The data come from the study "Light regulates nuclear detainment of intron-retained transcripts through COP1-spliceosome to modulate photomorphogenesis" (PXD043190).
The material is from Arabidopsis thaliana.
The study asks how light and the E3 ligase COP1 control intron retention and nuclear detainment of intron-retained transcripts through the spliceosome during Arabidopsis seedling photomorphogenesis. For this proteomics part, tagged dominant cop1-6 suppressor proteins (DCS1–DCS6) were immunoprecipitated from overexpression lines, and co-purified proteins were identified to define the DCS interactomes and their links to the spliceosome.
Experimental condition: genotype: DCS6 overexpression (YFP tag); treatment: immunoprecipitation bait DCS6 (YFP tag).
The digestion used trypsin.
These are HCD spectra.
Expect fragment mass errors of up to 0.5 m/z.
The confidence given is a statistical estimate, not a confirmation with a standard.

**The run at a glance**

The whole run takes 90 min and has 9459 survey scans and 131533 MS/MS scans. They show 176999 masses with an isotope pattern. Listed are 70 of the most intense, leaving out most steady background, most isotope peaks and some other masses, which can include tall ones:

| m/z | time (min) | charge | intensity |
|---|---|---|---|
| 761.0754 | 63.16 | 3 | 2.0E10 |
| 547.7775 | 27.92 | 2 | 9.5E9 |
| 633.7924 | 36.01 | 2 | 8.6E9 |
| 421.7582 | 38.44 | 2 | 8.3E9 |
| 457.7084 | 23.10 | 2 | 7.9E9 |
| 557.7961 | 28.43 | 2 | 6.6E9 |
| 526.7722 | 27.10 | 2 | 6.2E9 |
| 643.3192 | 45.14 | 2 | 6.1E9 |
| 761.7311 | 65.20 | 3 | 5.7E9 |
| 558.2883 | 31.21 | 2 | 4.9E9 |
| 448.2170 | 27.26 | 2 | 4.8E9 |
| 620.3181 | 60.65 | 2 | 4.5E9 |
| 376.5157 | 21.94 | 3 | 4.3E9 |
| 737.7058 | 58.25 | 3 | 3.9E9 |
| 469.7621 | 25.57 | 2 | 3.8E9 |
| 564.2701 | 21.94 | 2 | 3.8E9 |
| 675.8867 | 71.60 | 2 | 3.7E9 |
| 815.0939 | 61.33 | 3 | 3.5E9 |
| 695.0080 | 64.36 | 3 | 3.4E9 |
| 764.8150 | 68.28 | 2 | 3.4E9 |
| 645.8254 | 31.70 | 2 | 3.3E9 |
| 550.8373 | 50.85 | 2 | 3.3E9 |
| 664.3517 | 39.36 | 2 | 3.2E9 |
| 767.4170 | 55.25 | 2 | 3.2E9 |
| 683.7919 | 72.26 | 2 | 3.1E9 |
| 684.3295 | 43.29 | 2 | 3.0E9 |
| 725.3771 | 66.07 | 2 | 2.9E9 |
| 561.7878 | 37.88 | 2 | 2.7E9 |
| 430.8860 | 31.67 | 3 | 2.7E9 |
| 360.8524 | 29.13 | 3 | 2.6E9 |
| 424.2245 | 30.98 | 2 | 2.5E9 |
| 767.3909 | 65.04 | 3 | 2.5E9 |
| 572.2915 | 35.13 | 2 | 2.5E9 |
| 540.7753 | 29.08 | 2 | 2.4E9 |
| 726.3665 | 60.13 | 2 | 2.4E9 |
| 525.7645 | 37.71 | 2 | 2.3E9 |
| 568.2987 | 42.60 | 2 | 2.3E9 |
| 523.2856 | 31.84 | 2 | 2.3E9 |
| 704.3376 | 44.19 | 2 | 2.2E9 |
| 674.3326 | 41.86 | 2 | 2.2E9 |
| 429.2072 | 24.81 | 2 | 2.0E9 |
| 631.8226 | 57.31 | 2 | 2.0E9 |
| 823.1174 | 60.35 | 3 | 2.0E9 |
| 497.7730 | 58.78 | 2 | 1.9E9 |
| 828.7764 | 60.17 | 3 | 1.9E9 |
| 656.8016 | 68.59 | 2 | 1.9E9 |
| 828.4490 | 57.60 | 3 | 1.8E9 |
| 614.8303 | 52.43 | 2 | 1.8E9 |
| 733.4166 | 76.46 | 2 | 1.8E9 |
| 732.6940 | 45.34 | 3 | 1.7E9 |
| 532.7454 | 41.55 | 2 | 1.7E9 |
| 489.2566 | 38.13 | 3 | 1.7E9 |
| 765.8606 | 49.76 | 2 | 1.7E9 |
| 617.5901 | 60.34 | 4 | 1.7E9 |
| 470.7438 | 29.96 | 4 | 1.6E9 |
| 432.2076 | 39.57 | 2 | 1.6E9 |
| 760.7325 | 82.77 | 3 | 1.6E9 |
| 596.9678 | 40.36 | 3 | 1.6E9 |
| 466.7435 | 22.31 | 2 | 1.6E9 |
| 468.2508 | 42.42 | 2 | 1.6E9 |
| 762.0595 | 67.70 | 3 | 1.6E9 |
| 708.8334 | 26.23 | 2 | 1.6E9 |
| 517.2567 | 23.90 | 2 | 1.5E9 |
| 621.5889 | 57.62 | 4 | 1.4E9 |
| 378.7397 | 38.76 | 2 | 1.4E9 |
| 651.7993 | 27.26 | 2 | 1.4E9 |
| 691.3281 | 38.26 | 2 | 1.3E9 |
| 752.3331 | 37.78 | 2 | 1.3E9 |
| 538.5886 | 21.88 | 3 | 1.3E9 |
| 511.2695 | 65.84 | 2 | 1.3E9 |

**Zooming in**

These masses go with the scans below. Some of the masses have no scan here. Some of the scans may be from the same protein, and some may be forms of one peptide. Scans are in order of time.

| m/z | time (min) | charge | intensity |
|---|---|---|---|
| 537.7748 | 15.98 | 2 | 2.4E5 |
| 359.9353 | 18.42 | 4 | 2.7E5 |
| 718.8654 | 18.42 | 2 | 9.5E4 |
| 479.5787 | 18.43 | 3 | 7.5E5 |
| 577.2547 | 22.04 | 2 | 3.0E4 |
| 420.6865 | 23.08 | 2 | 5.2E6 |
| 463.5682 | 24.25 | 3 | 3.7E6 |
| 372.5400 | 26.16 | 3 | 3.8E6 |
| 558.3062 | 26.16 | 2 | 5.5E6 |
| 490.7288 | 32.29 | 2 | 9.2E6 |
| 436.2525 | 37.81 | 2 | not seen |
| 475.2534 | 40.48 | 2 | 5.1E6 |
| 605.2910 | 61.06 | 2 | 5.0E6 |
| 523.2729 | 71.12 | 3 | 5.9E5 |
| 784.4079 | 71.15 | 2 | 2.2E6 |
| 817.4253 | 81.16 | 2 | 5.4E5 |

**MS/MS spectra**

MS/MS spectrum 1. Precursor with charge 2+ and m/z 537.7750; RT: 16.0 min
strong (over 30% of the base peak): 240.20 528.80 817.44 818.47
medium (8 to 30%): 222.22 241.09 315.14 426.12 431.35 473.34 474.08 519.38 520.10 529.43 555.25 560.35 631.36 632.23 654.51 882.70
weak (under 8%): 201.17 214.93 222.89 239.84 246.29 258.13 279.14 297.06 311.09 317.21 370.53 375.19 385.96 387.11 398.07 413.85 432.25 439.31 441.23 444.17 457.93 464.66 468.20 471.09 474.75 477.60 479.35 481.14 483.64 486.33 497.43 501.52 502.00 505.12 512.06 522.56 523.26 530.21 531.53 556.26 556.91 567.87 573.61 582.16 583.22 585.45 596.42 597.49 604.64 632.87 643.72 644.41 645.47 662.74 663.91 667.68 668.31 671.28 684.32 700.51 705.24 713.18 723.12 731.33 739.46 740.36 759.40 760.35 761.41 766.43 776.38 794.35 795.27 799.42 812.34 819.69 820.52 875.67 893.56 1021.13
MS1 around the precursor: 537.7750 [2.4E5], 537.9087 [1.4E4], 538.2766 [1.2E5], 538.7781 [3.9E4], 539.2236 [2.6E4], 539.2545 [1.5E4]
Likeliest peptide: EKGEAENAVK
Chance of being right: 99%
Protein: Uncharacterized protein At2g34460, chloroplastic (At2g34460, Q8H124)
Peak labels: 240.20 is b2-H2O | 246.29 is y2 | 258.13 is b2 | 315.14 is b3 | 317.21 is y3 | 426.12 is b4-H2O | 431.35 is y4 | 432.25 is y4 isotope | 444.17 is b4 | 473.34 is y9 2+ | 528.80 is p-H2O 2+ | 560.35 is y5 | 631.36 is y6 | 632.23 is y6 isotope | 740.36 is b7-H2O | 760.35 is y7 | 761.41 is y7 isotope | 799.42 is y8-H2O | 812.34 is b8-NH3 | 817.44 is y8 | 818.47 is y8 isotope

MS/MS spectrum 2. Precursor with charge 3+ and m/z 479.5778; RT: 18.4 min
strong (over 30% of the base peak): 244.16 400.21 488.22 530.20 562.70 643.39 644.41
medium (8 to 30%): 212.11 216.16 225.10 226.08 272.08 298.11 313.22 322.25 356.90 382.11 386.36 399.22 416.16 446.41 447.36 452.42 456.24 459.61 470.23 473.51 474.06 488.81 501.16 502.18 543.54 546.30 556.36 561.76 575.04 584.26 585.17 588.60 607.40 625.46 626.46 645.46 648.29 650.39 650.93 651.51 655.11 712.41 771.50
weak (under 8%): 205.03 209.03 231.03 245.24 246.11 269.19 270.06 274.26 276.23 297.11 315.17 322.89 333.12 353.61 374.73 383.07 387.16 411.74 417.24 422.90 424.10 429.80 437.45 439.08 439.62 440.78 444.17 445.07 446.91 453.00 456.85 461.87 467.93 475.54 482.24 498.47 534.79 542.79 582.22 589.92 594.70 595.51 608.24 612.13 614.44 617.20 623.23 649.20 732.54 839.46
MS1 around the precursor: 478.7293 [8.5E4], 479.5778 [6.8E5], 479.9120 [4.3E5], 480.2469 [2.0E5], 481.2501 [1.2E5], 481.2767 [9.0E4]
Likeliest peptide: QGEFGM[+15.9949]KPSSKPK
Chance of being right: 99%
Protein: Protein PLASTID MOVEMENT IMPAIRED 1 (PMI1, Q9C8E6)
Peak labels: 244.16 is y2 | 298.11 is b3-NH3 | 315.17 is b3 | 322.25 is y6 2+ | 386.36 is y7 2+ | 446.41 is b8 2+ | 488.22 is y9 2+ | 501.16 is b5-H2O | 502.18 is b5-NH3 | 546.30 is y5 | 561.76 is y10 2+ | 626.46 is y11 2+ | 643.39 is y6 | 644.41 is y6 isotope | 655.11 is y12 2+ | 771.50 is y7

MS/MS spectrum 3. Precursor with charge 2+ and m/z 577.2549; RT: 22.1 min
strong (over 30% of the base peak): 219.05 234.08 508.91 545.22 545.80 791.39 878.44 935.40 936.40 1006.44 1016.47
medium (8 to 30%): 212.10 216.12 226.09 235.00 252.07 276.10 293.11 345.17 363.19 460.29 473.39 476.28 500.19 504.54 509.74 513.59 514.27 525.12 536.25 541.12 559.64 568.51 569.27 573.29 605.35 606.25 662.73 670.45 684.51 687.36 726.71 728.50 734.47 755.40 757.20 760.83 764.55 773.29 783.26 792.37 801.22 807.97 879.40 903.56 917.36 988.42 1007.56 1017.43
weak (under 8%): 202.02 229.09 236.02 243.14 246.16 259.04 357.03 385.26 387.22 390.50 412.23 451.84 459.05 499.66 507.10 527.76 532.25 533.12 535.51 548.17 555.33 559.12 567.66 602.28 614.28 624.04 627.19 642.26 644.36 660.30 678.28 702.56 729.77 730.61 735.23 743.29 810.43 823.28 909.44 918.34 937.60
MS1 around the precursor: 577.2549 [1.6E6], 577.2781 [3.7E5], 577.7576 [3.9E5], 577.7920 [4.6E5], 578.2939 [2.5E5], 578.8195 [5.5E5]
Likeliest peptide: M[+15.9949]AGSGEELESK
Chance of being right: 99%
Protein: Protein PLASTID MOVEMENT IMPAIRED 1 (PMI1, Q9C8E6)
Peak labels: 216.12 is y2-H2O | 219.05 is b2 | 234.08 is y2 | 276.10 is b3 | 345.17 is b4-H2O or y3-H2O | 363.19 is y3 or b4 | 476.28 is y4 | 568.51 is p-H2O 2+ | 605.35 is y5 | 606.25 is y5 isotope | 660.30 is b7-H2O | 678.28 is b7 | 734.47 is y6 | 773.29 is b8-H2O | 791.39 is y7 | 792.37 is y7 isotope | 878.44 is y8 | 879.40 is y8 isotope | 935.40 is y9 | 936.40 is y9 isotope | 988.42 is y10-H2O | 1006.44 is y10 | 1007.56 is y10 isotope

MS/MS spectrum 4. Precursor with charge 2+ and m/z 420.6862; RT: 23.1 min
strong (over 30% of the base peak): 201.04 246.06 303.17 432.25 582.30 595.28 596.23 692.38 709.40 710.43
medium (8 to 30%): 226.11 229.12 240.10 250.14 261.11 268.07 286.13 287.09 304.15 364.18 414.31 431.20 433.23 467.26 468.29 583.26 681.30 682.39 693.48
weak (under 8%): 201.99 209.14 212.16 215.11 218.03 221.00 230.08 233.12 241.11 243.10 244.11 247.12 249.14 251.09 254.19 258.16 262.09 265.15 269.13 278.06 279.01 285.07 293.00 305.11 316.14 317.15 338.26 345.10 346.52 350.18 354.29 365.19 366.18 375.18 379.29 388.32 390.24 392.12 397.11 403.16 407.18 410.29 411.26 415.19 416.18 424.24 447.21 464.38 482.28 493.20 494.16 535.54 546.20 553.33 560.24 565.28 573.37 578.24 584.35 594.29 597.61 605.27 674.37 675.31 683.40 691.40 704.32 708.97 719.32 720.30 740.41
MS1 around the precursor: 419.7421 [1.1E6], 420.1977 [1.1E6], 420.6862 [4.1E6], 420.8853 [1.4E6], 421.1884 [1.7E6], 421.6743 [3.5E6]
Likeliest peptide: MNYEGAR
Chance of being right: 99%
Protein: Protein PLASTID MOVEMENT IMPAIRED 1 (PMI1, Q9C8E6)
Peak labels: 229.12 is b2-NH3 or y2-NH3 | 246.06 is b2 or y2 | 286.13 is y3-NH3 | 303.17 is y3 | 392.12 is b3-NH3 | 432.25 is y4 | 433.23 is y4 isotope | 595.28 is y5 | 596.23 is y5 isotope | 709.40 is y6 | 710.43 is y6 isotope

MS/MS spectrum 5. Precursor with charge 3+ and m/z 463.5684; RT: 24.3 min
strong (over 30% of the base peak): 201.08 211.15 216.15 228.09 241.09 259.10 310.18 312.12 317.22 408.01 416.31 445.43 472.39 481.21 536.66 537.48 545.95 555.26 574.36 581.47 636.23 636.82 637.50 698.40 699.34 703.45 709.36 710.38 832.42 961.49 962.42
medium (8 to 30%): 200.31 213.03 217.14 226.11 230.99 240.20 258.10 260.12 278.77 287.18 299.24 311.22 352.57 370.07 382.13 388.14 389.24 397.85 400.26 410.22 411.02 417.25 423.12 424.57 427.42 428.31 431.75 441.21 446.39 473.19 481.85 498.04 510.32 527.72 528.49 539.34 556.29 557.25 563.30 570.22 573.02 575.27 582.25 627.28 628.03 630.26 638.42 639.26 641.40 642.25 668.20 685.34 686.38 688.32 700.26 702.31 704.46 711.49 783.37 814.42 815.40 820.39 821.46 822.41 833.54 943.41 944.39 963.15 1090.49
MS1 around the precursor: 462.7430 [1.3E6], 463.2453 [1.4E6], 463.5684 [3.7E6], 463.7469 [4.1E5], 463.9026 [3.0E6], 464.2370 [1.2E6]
Likeliest peptide: VQAEEEEEKGLK
Chance of being right: 99%
Protein: Protein PLASTID MOVEMENT IMPAIRED 1 (PMI1, Q9C8E6)
Peak labels: 211.15 is b2-NH3 | 228.09 is b2 | 299.24 is b3 or y3-H2O | 317.22 is y3 | 400.26 is a4 | 410.22 is b4-H2O | 428.31 is b4 or y4-NH3 | 445.43 is y4 | 446.39 is y4 isotope | 481.21 is y8 2+ | 536.66 is b9 2+ | 545.95 is y9 2+ | 557.25 is b5 | 574.36 is y5 | 575.27 is y5 isotope | 581.47 is y10 2+ | 703.45 is y6 | 704.46 is y6 isotope | 832.42 is y7 | 833.54 is y7 isotope | 961.49 is y8 | 962.42 is y8 isotope | 1090.49 is y9

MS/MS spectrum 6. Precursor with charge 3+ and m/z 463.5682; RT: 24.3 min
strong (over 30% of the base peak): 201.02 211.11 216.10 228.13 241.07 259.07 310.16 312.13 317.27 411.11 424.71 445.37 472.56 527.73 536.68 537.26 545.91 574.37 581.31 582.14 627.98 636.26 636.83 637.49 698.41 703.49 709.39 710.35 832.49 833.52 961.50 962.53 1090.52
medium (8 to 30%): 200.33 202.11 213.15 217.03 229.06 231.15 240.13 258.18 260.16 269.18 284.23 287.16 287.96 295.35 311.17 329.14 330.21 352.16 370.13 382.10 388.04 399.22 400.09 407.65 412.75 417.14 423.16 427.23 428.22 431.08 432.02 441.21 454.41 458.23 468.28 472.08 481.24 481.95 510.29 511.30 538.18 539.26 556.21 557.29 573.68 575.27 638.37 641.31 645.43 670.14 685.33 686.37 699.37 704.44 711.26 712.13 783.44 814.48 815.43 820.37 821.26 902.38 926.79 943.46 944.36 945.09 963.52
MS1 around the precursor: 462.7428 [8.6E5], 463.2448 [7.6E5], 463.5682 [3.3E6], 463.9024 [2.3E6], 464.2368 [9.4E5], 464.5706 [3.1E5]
Same precursor as scan 5 and at about the same time. Shared peaks include scan 5's y5, y6, y7, y8, y8 2+, y9, y9 2+ and y10 2+.
Likeliest peptide: VQAEEEEEKGLK
Chance of being right: 99%
Protein: Protein PLASTID MOVEMENT IMPAIRED 1 (PMI1, Q9C8E6)
Peak labels: 228.13 is b2 | 317.27 is y3 | 352.16 is y6 2+ | 428.22 is b4 | 445.37 is y4 | 481.24 is y8 2+ | 536.68 is b9 2+ | 545.91 is y9 2+ | 557.29 is b5 | 574.37 is y5 | 581.31 is y10 2+ | 645.43 is y11 2+ | 686.37 is b6 | 703.49 is y6 | 704.44 is y6 isotope | 815.43 is b7 | 832.49 is y7 | 833.52 is y7 isotope | 961.50 is y8 | 962.53 is y8 isotope | 1090.52 is y9

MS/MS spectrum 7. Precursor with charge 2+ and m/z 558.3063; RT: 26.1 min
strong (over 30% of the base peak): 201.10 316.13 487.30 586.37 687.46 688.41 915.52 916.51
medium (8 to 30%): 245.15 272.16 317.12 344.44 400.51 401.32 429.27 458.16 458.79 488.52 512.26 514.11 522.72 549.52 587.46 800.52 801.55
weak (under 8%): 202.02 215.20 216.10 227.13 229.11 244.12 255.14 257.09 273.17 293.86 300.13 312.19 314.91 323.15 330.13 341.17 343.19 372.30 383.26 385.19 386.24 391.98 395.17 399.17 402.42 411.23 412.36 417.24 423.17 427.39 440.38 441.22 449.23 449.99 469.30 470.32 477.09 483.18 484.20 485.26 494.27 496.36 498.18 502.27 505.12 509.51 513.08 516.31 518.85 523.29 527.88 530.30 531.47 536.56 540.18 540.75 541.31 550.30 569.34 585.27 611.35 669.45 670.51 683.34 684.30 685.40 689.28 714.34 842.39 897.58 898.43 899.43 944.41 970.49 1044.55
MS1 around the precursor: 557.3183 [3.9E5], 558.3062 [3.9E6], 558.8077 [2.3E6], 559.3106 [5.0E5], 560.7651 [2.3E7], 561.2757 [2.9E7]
Likeliest peptide: AEDLTVSKPR
Chance of being right: 99%
Protein: Protein PLASTID MOVEMENT IMPAIRED 1 (PMI1, Q9C8E6)
Peak labels: 201.10 is b2 | 255.14 is y2-NH3 | 272.16 is y2 | 316.13 is b3 | 344.44 is y6 2+ | 383.26 is y3-NH3 | 411.23 is b4-H2O | 429.27 is b4 | 458.16 is y8 2+ | 469.30 is y4-H2O | 470.32 is y4-NH3 | 487.30 is y4 | 512.26 is b5-H2O | 513.08 is b5-H2O isotope | 522.72 is y9 2+ | 530.30 is b5 | 549.52 is p-H2O 2+ | 569.34 is y5-NH3 | 586.37 is y5 | 587.46 is y5 isotope | 611.35 is b6-H2O | 669.45 is y6-H2O | 687.46 is y6 | 688.41 is y6 isotope | 800.52 is y7 | 801.55 is y7 isotope | 897.58 is y8-H2O | 915.52 is y8 | 916.51 is y8 isotope | 1044.55 is y9

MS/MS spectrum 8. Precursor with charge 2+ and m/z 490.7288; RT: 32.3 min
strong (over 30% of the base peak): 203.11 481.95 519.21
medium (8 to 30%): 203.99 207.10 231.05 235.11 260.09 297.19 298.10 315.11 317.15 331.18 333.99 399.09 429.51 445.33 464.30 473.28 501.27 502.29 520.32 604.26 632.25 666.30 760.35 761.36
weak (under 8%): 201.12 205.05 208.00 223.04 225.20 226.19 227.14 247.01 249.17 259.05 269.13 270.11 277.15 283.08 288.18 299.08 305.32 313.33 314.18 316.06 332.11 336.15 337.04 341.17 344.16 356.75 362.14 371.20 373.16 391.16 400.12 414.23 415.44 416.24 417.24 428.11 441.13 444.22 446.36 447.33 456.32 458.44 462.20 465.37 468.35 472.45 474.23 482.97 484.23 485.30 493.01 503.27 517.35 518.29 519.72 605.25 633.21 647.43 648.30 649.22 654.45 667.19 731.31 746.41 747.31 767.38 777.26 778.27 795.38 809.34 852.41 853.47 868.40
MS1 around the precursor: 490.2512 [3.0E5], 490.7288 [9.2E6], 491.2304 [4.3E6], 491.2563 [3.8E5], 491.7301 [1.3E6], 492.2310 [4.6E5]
Likeliest peptide: QGEFGMKPS
Chance of being right: 99%
Protein: Protein PLASTID MOVEMENT IMPAIRED 1 (PMI1, Q9C8E6)
Peak labels: 203.11 is y2 | 260.09 is y5 2+ | 297.19 is b3-H2O | 298.10 is b3-NH3 | 315.11 is b3 | 331.18 is y3 | 481.95 is p-H2O 2+ | 501.27 is y5-H2O or b5-H2O | 502.29 is y5-NH3 or b5-NH3 | 519.21 is y5 | 632.25 is b6-H2O | 666.30 is y6 | 760.35 is b7-H2O | 795.38 is y7 | 852.41 is y8 | 853.47 is y8 isotope

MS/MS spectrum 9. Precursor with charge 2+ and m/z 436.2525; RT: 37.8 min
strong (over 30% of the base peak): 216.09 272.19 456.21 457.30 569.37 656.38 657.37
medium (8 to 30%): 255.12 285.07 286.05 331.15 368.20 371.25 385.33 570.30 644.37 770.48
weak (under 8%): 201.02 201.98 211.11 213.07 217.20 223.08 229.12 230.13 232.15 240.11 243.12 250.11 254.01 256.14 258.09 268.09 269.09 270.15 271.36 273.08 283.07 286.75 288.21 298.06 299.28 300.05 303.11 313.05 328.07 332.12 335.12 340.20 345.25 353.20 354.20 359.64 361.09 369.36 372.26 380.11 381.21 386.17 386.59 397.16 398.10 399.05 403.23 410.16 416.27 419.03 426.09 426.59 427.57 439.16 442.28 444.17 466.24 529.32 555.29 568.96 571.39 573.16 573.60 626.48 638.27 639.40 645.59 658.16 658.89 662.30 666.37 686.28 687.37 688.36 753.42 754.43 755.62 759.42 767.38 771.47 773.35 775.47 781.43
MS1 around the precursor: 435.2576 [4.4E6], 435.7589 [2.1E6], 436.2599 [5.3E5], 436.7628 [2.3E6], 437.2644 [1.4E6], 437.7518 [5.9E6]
Likeliest peptide: TNSLALPR
Chance of being right: 99%
Protein: Protein PLASTID MOVEMENT IMPAIRED 1 (PMI1, Q9C8E6)
Peak labels: 216.09 is b2 | 255.12 is y2-NH3 | 272.19 is y2 | 285.07 is b3-H2O | 303.11 is b3 | 368.20 is y3-NH3 | 369.36 is y3-NH3 isotope | 385.33 is y3 | 386.17 is y3 isotope | 416.27 is b4 | 456.21 is y4 | 457.30 is y4 isotope | 569.37 is y5 | 570.30 is y5 isotope | 656.38 is y6 | 657.37 is y6 isotope | 753.42 is y7-NH3 | 770.48 is y7 | 771.47 is y7 isotope

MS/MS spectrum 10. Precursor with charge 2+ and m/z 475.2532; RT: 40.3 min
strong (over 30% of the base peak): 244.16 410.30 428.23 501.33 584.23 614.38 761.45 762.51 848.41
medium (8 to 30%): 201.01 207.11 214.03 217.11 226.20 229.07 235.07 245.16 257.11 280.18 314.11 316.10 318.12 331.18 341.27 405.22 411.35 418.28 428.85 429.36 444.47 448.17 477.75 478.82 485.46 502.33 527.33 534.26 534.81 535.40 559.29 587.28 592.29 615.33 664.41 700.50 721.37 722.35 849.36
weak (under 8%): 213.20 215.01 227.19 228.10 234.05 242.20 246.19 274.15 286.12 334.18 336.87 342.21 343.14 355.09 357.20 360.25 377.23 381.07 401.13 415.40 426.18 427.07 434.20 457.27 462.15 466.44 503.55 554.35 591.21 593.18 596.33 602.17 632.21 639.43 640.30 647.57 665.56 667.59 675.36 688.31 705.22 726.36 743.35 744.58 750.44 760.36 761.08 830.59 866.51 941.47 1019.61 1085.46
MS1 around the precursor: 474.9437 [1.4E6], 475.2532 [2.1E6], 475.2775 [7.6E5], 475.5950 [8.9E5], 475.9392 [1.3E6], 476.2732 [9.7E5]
Likeliest peptide: TSFSVPSPK
Chance of being right: 99%
Protein: Protein PLASTID MOVEMENT IMPAIRED 1 (PMI1, Q9C8E6)
Peak labels: 226.20 is y2-H2O | 244.16 is y2 | 318.12 is b3-H2O | 331.18 is y3 | 405.22 is b4-H2O | 428.23 is y4 | 527.33 is y5 | 596.33 is y6-H2O | 614.38 is y6 | 615.33 is y6 isotope | 688.31 is b7-H2O | 743.35 is y7-H2O | 761.45 is y7 | 848.41 is y8 | 849.36 is y8 isotope

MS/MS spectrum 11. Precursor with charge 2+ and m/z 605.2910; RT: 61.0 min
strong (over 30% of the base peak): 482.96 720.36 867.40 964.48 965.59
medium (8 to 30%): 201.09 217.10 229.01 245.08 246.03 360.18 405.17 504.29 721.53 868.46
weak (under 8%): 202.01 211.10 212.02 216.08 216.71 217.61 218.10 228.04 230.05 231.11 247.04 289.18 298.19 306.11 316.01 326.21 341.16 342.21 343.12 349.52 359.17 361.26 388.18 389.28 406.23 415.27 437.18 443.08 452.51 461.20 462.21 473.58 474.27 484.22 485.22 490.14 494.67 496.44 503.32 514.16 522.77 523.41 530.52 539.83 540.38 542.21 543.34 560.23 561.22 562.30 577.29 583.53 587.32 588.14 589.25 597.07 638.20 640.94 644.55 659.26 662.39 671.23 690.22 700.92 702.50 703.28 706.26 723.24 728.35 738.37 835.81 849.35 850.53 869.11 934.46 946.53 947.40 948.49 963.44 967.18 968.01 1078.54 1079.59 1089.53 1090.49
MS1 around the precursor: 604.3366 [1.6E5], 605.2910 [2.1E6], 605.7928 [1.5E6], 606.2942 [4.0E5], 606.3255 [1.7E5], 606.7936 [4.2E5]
Likeliest peptide: MNPFDTVVMR
Chance of being right: 99%
Protein: Protein PLASTID MOVEMENT IMPAIRED 1 (PMI1, Q9C8E6)
Peak labels: 229.01 is b2-NH3 | 246.03 is b2 | 306.11 is y2 | 326.21 is b3-NH3 | 343.12 is b3 | 388.18 is y3-NH3 | 405.17 is y3 | 406.23 is y3 isotope | 482.96 is y8 2+ | 504.29 is y4 | 539.83 is y9 2+ | 720.36 is y6 | 721.53 is y6 isotope | 867.40 is y7 | 868.46 is y7 isotope | 946.53 is y8-H2O | 947.40 is y8-NH3 | 948.49 is y8-NH3 isotope | 964.48 is y8 | 965.59 is y8 isotope | 1078.54 is y9

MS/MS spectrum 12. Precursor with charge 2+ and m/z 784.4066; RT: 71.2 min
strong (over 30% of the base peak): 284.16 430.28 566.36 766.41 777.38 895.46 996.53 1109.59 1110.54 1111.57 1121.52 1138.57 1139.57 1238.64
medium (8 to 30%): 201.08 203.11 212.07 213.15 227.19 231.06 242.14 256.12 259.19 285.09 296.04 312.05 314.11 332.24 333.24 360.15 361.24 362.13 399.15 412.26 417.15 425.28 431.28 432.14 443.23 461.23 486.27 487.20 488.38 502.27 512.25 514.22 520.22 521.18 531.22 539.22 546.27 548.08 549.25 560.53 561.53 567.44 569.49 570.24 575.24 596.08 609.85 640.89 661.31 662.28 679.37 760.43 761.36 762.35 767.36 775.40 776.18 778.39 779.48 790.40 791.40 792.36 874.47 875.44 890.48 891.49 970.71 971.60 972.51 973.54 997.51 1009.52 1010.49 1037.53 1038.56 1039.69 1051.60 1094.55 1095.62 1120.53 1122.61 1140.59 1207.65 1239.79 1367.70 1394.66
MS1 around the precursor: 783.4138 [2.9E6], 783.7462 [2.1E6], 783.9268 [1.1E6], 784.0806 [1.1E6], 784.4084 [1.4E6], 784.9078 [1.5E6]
Likeliest peptide: GFRPGFDIFTPWK
Chance of being right: 99%
Protein: Uncharacterized protein At2g34460, chloroplastic (At2g34460, Q8H124)
Peak labels: 333.24 is y2 or a3 | 361.24 is b3 | 412.26 is y3-H2O | 430.28 is y3 | 431.28 is y3 isotope | 487.20 is a5 | 531.22 is y4 | 661.31 is y5-NH3 | 662.28 is b6 | 775.40 is p-H2O 2+ | 777.38 is b7 | 778.39 is b7 isotope | 890.48 is b8 | 1037.53 is b9 | 1110.54 is y9 | 1120.53 is b10-H2O | 1121.52 is b10-NH3 | 1122.61 is b10-NH3 isotope | 1138.57 is b10 | 1207.65 is y10

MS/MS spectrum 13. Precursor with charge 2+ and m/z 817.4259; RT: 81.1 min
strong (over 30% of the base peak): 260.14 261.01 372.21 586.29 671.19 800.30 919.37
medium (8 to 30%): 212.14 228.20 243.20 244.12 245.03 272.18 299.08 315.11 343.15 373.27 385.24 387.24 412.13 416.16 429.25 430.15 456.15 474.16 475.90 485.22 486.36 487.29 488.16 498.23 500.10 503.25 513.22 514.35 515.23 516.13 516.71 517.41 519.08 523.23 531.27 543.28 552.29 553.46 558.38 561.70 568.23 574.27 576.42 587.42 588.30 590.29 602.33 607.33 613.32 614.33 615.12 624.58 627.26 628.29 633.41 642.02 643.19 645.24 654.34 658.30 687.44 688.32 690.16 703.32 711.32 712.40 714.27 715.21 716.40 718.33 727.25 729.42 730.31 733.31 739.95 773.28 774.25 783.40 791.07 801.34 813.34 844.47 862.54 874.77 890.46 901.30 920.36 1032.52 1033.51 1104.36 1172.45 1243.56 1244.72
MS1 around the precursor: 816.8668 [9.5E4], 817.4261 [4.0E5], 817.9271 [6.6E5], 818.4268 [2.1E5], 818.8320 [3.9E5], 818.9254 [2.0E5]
Likeliest peptide: TGEQVAFEGIASAIIQ
Chance of being right: 99%
Protein: Protein PLASTID MOVEMENT IMPAIRED 1 (PMI1, Q9C8E6)
Peak labels: 260.14 is y2 or a3 | 416.16 is b4 | 487.29 is a5 | 498.23 is b5-NH3 | 515.23 is b5 | 531.27 is y5 | 568.23 is b6-H2O | 586.29 is b6 | 587.42 is b6 isotope | 602.33 is y6 | 715.21 is b7-H2O or y7 | 716.40 is b7-NH3 | 733.31 is b7 | 844.47 is b8-H2O | 901.30 is b9-H2O or y9 | 919.37 is b9 | 920.36 is b9 isotope | 1032.52 is b10 | 1172.45 is b12-H2O | 1243.56 is b13-H2O | 1244.72 is b13-H2O isotope

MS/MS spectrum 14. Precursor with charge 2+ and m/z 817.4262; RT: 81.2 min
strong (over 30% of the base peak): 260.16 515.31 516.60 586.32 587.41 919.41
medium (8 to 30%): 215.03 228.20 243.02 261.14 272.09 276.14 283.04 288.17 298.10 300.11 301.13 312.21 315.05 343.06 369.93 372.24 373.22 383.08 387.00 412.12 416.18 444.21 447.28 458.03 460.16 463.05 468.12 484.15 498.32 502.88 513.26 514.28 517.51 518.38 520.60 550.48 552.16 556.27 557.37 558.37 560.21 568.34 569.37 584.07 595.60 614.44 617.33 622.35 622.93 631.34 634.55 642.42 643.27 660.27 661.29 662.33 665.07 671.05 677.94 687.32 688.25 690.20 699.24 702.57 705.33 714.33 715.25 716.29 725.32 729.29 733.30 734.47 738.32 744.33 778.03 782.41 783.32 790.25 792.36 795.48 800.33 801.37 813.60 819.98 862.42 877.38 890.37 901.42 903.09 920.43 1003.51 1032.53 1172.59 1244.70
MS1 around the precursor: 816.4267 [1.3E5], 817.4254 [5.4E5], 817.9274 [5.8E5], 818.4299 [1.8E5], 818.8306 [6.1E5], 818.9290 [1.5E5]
Same precursor as scan 13 and at about the same time. Shared peaks include that scan's b4, b5, b6, b7, b9 and b10.
Likeliest peptide: TGEQVAFEGIASAIIQ
Chance of being right: 99%
Protein: Protein PLASTID MOVEMENT IMPAIRED 1 (PMI1, Q9C8E6)
Peak labels: 260.16 is y2 or a3 | 288.17 is b3 | 373.22 is y3 | 416.18 is b4 | 444.21 is y4 | 498.32 is b5-NH3 | 513.26 is y5-H2O | 515.31 is b5 | 568.34 is b6-H2O | 586.32 is b6 | 705.33 is a7 | 733.30 is b7 | 862.42 is b8 | 901.42 is y9 or b9-H2O | 919.41 is b9 | 1032.53 is b10 | 1172.59 is b12-H2O

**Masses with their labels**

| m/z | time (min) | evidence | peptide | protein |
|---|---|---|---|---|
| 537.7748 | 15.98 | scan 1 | EKGEAENAVK | At2g34460 |
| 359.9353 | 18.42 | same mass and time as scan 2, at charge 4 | QGEFGM[+15.9949]KPSSKPK | PMI1 |
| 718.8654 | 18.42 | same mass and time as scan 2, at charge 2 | QGEFGM[+15.9949]KPSSKPK | PMI1 |
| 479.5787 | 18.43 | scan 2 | QGEFGM[+15.9949]KPSSKPK | PMI1 |
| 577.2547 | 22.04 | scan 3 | M[+15.9949]AGSGEELESK | PMI1 |
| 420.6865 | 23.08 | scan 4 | MNYEGAR | PMI1 |
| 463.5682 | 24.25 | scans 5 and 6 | VQAEEEEEKGLK | PMI1 |
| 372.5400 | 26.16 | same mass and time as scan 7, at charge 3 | AEDLTVSKPR | PMI1 |
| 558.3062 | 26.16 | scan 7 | AEDLTVSKPR | PMI1 |
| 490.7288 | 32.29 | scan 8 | QGEFGMKPS | PMI1 |
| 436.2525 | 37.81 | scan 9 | TNSLALPR | PMI1 |
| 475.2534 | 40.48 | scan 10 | TSFSVPSPK | PMI1 |
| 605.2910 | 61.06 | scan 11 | MNPFDTVVMR | PMI1 |
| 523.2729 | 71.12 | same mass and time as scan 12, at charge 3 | GFRPGFDIFTPWK | At2g34460 |
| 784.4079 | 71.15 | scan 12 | GFRPGFDIFTPWK | At2g34460 |
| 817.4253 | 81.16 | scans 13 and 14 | TGEQVAFEGIASAIIQ | PMI1 |

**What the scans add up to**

- Scans 1 and 12: 2 peptides of Uncharacterized protein At2g34460, chloroplastic (At2g34460, Q8H124). These scans cover residues 36-45 and 123-135 of its 280 residues.
- Scans 2, 3, 4, 5, 6, 7, 8, 9, 10, 11, 13 and 14: 10 peptides of Protein PLASTID MOVEMENT IMPAIRED 1 (PMI1, Q9C8E6). These scans cover residues 39-46, 64-73, 251-257, 297-309, 322-330, 538-547, 579-589, 603-618 and 755-766 of its 843 residues.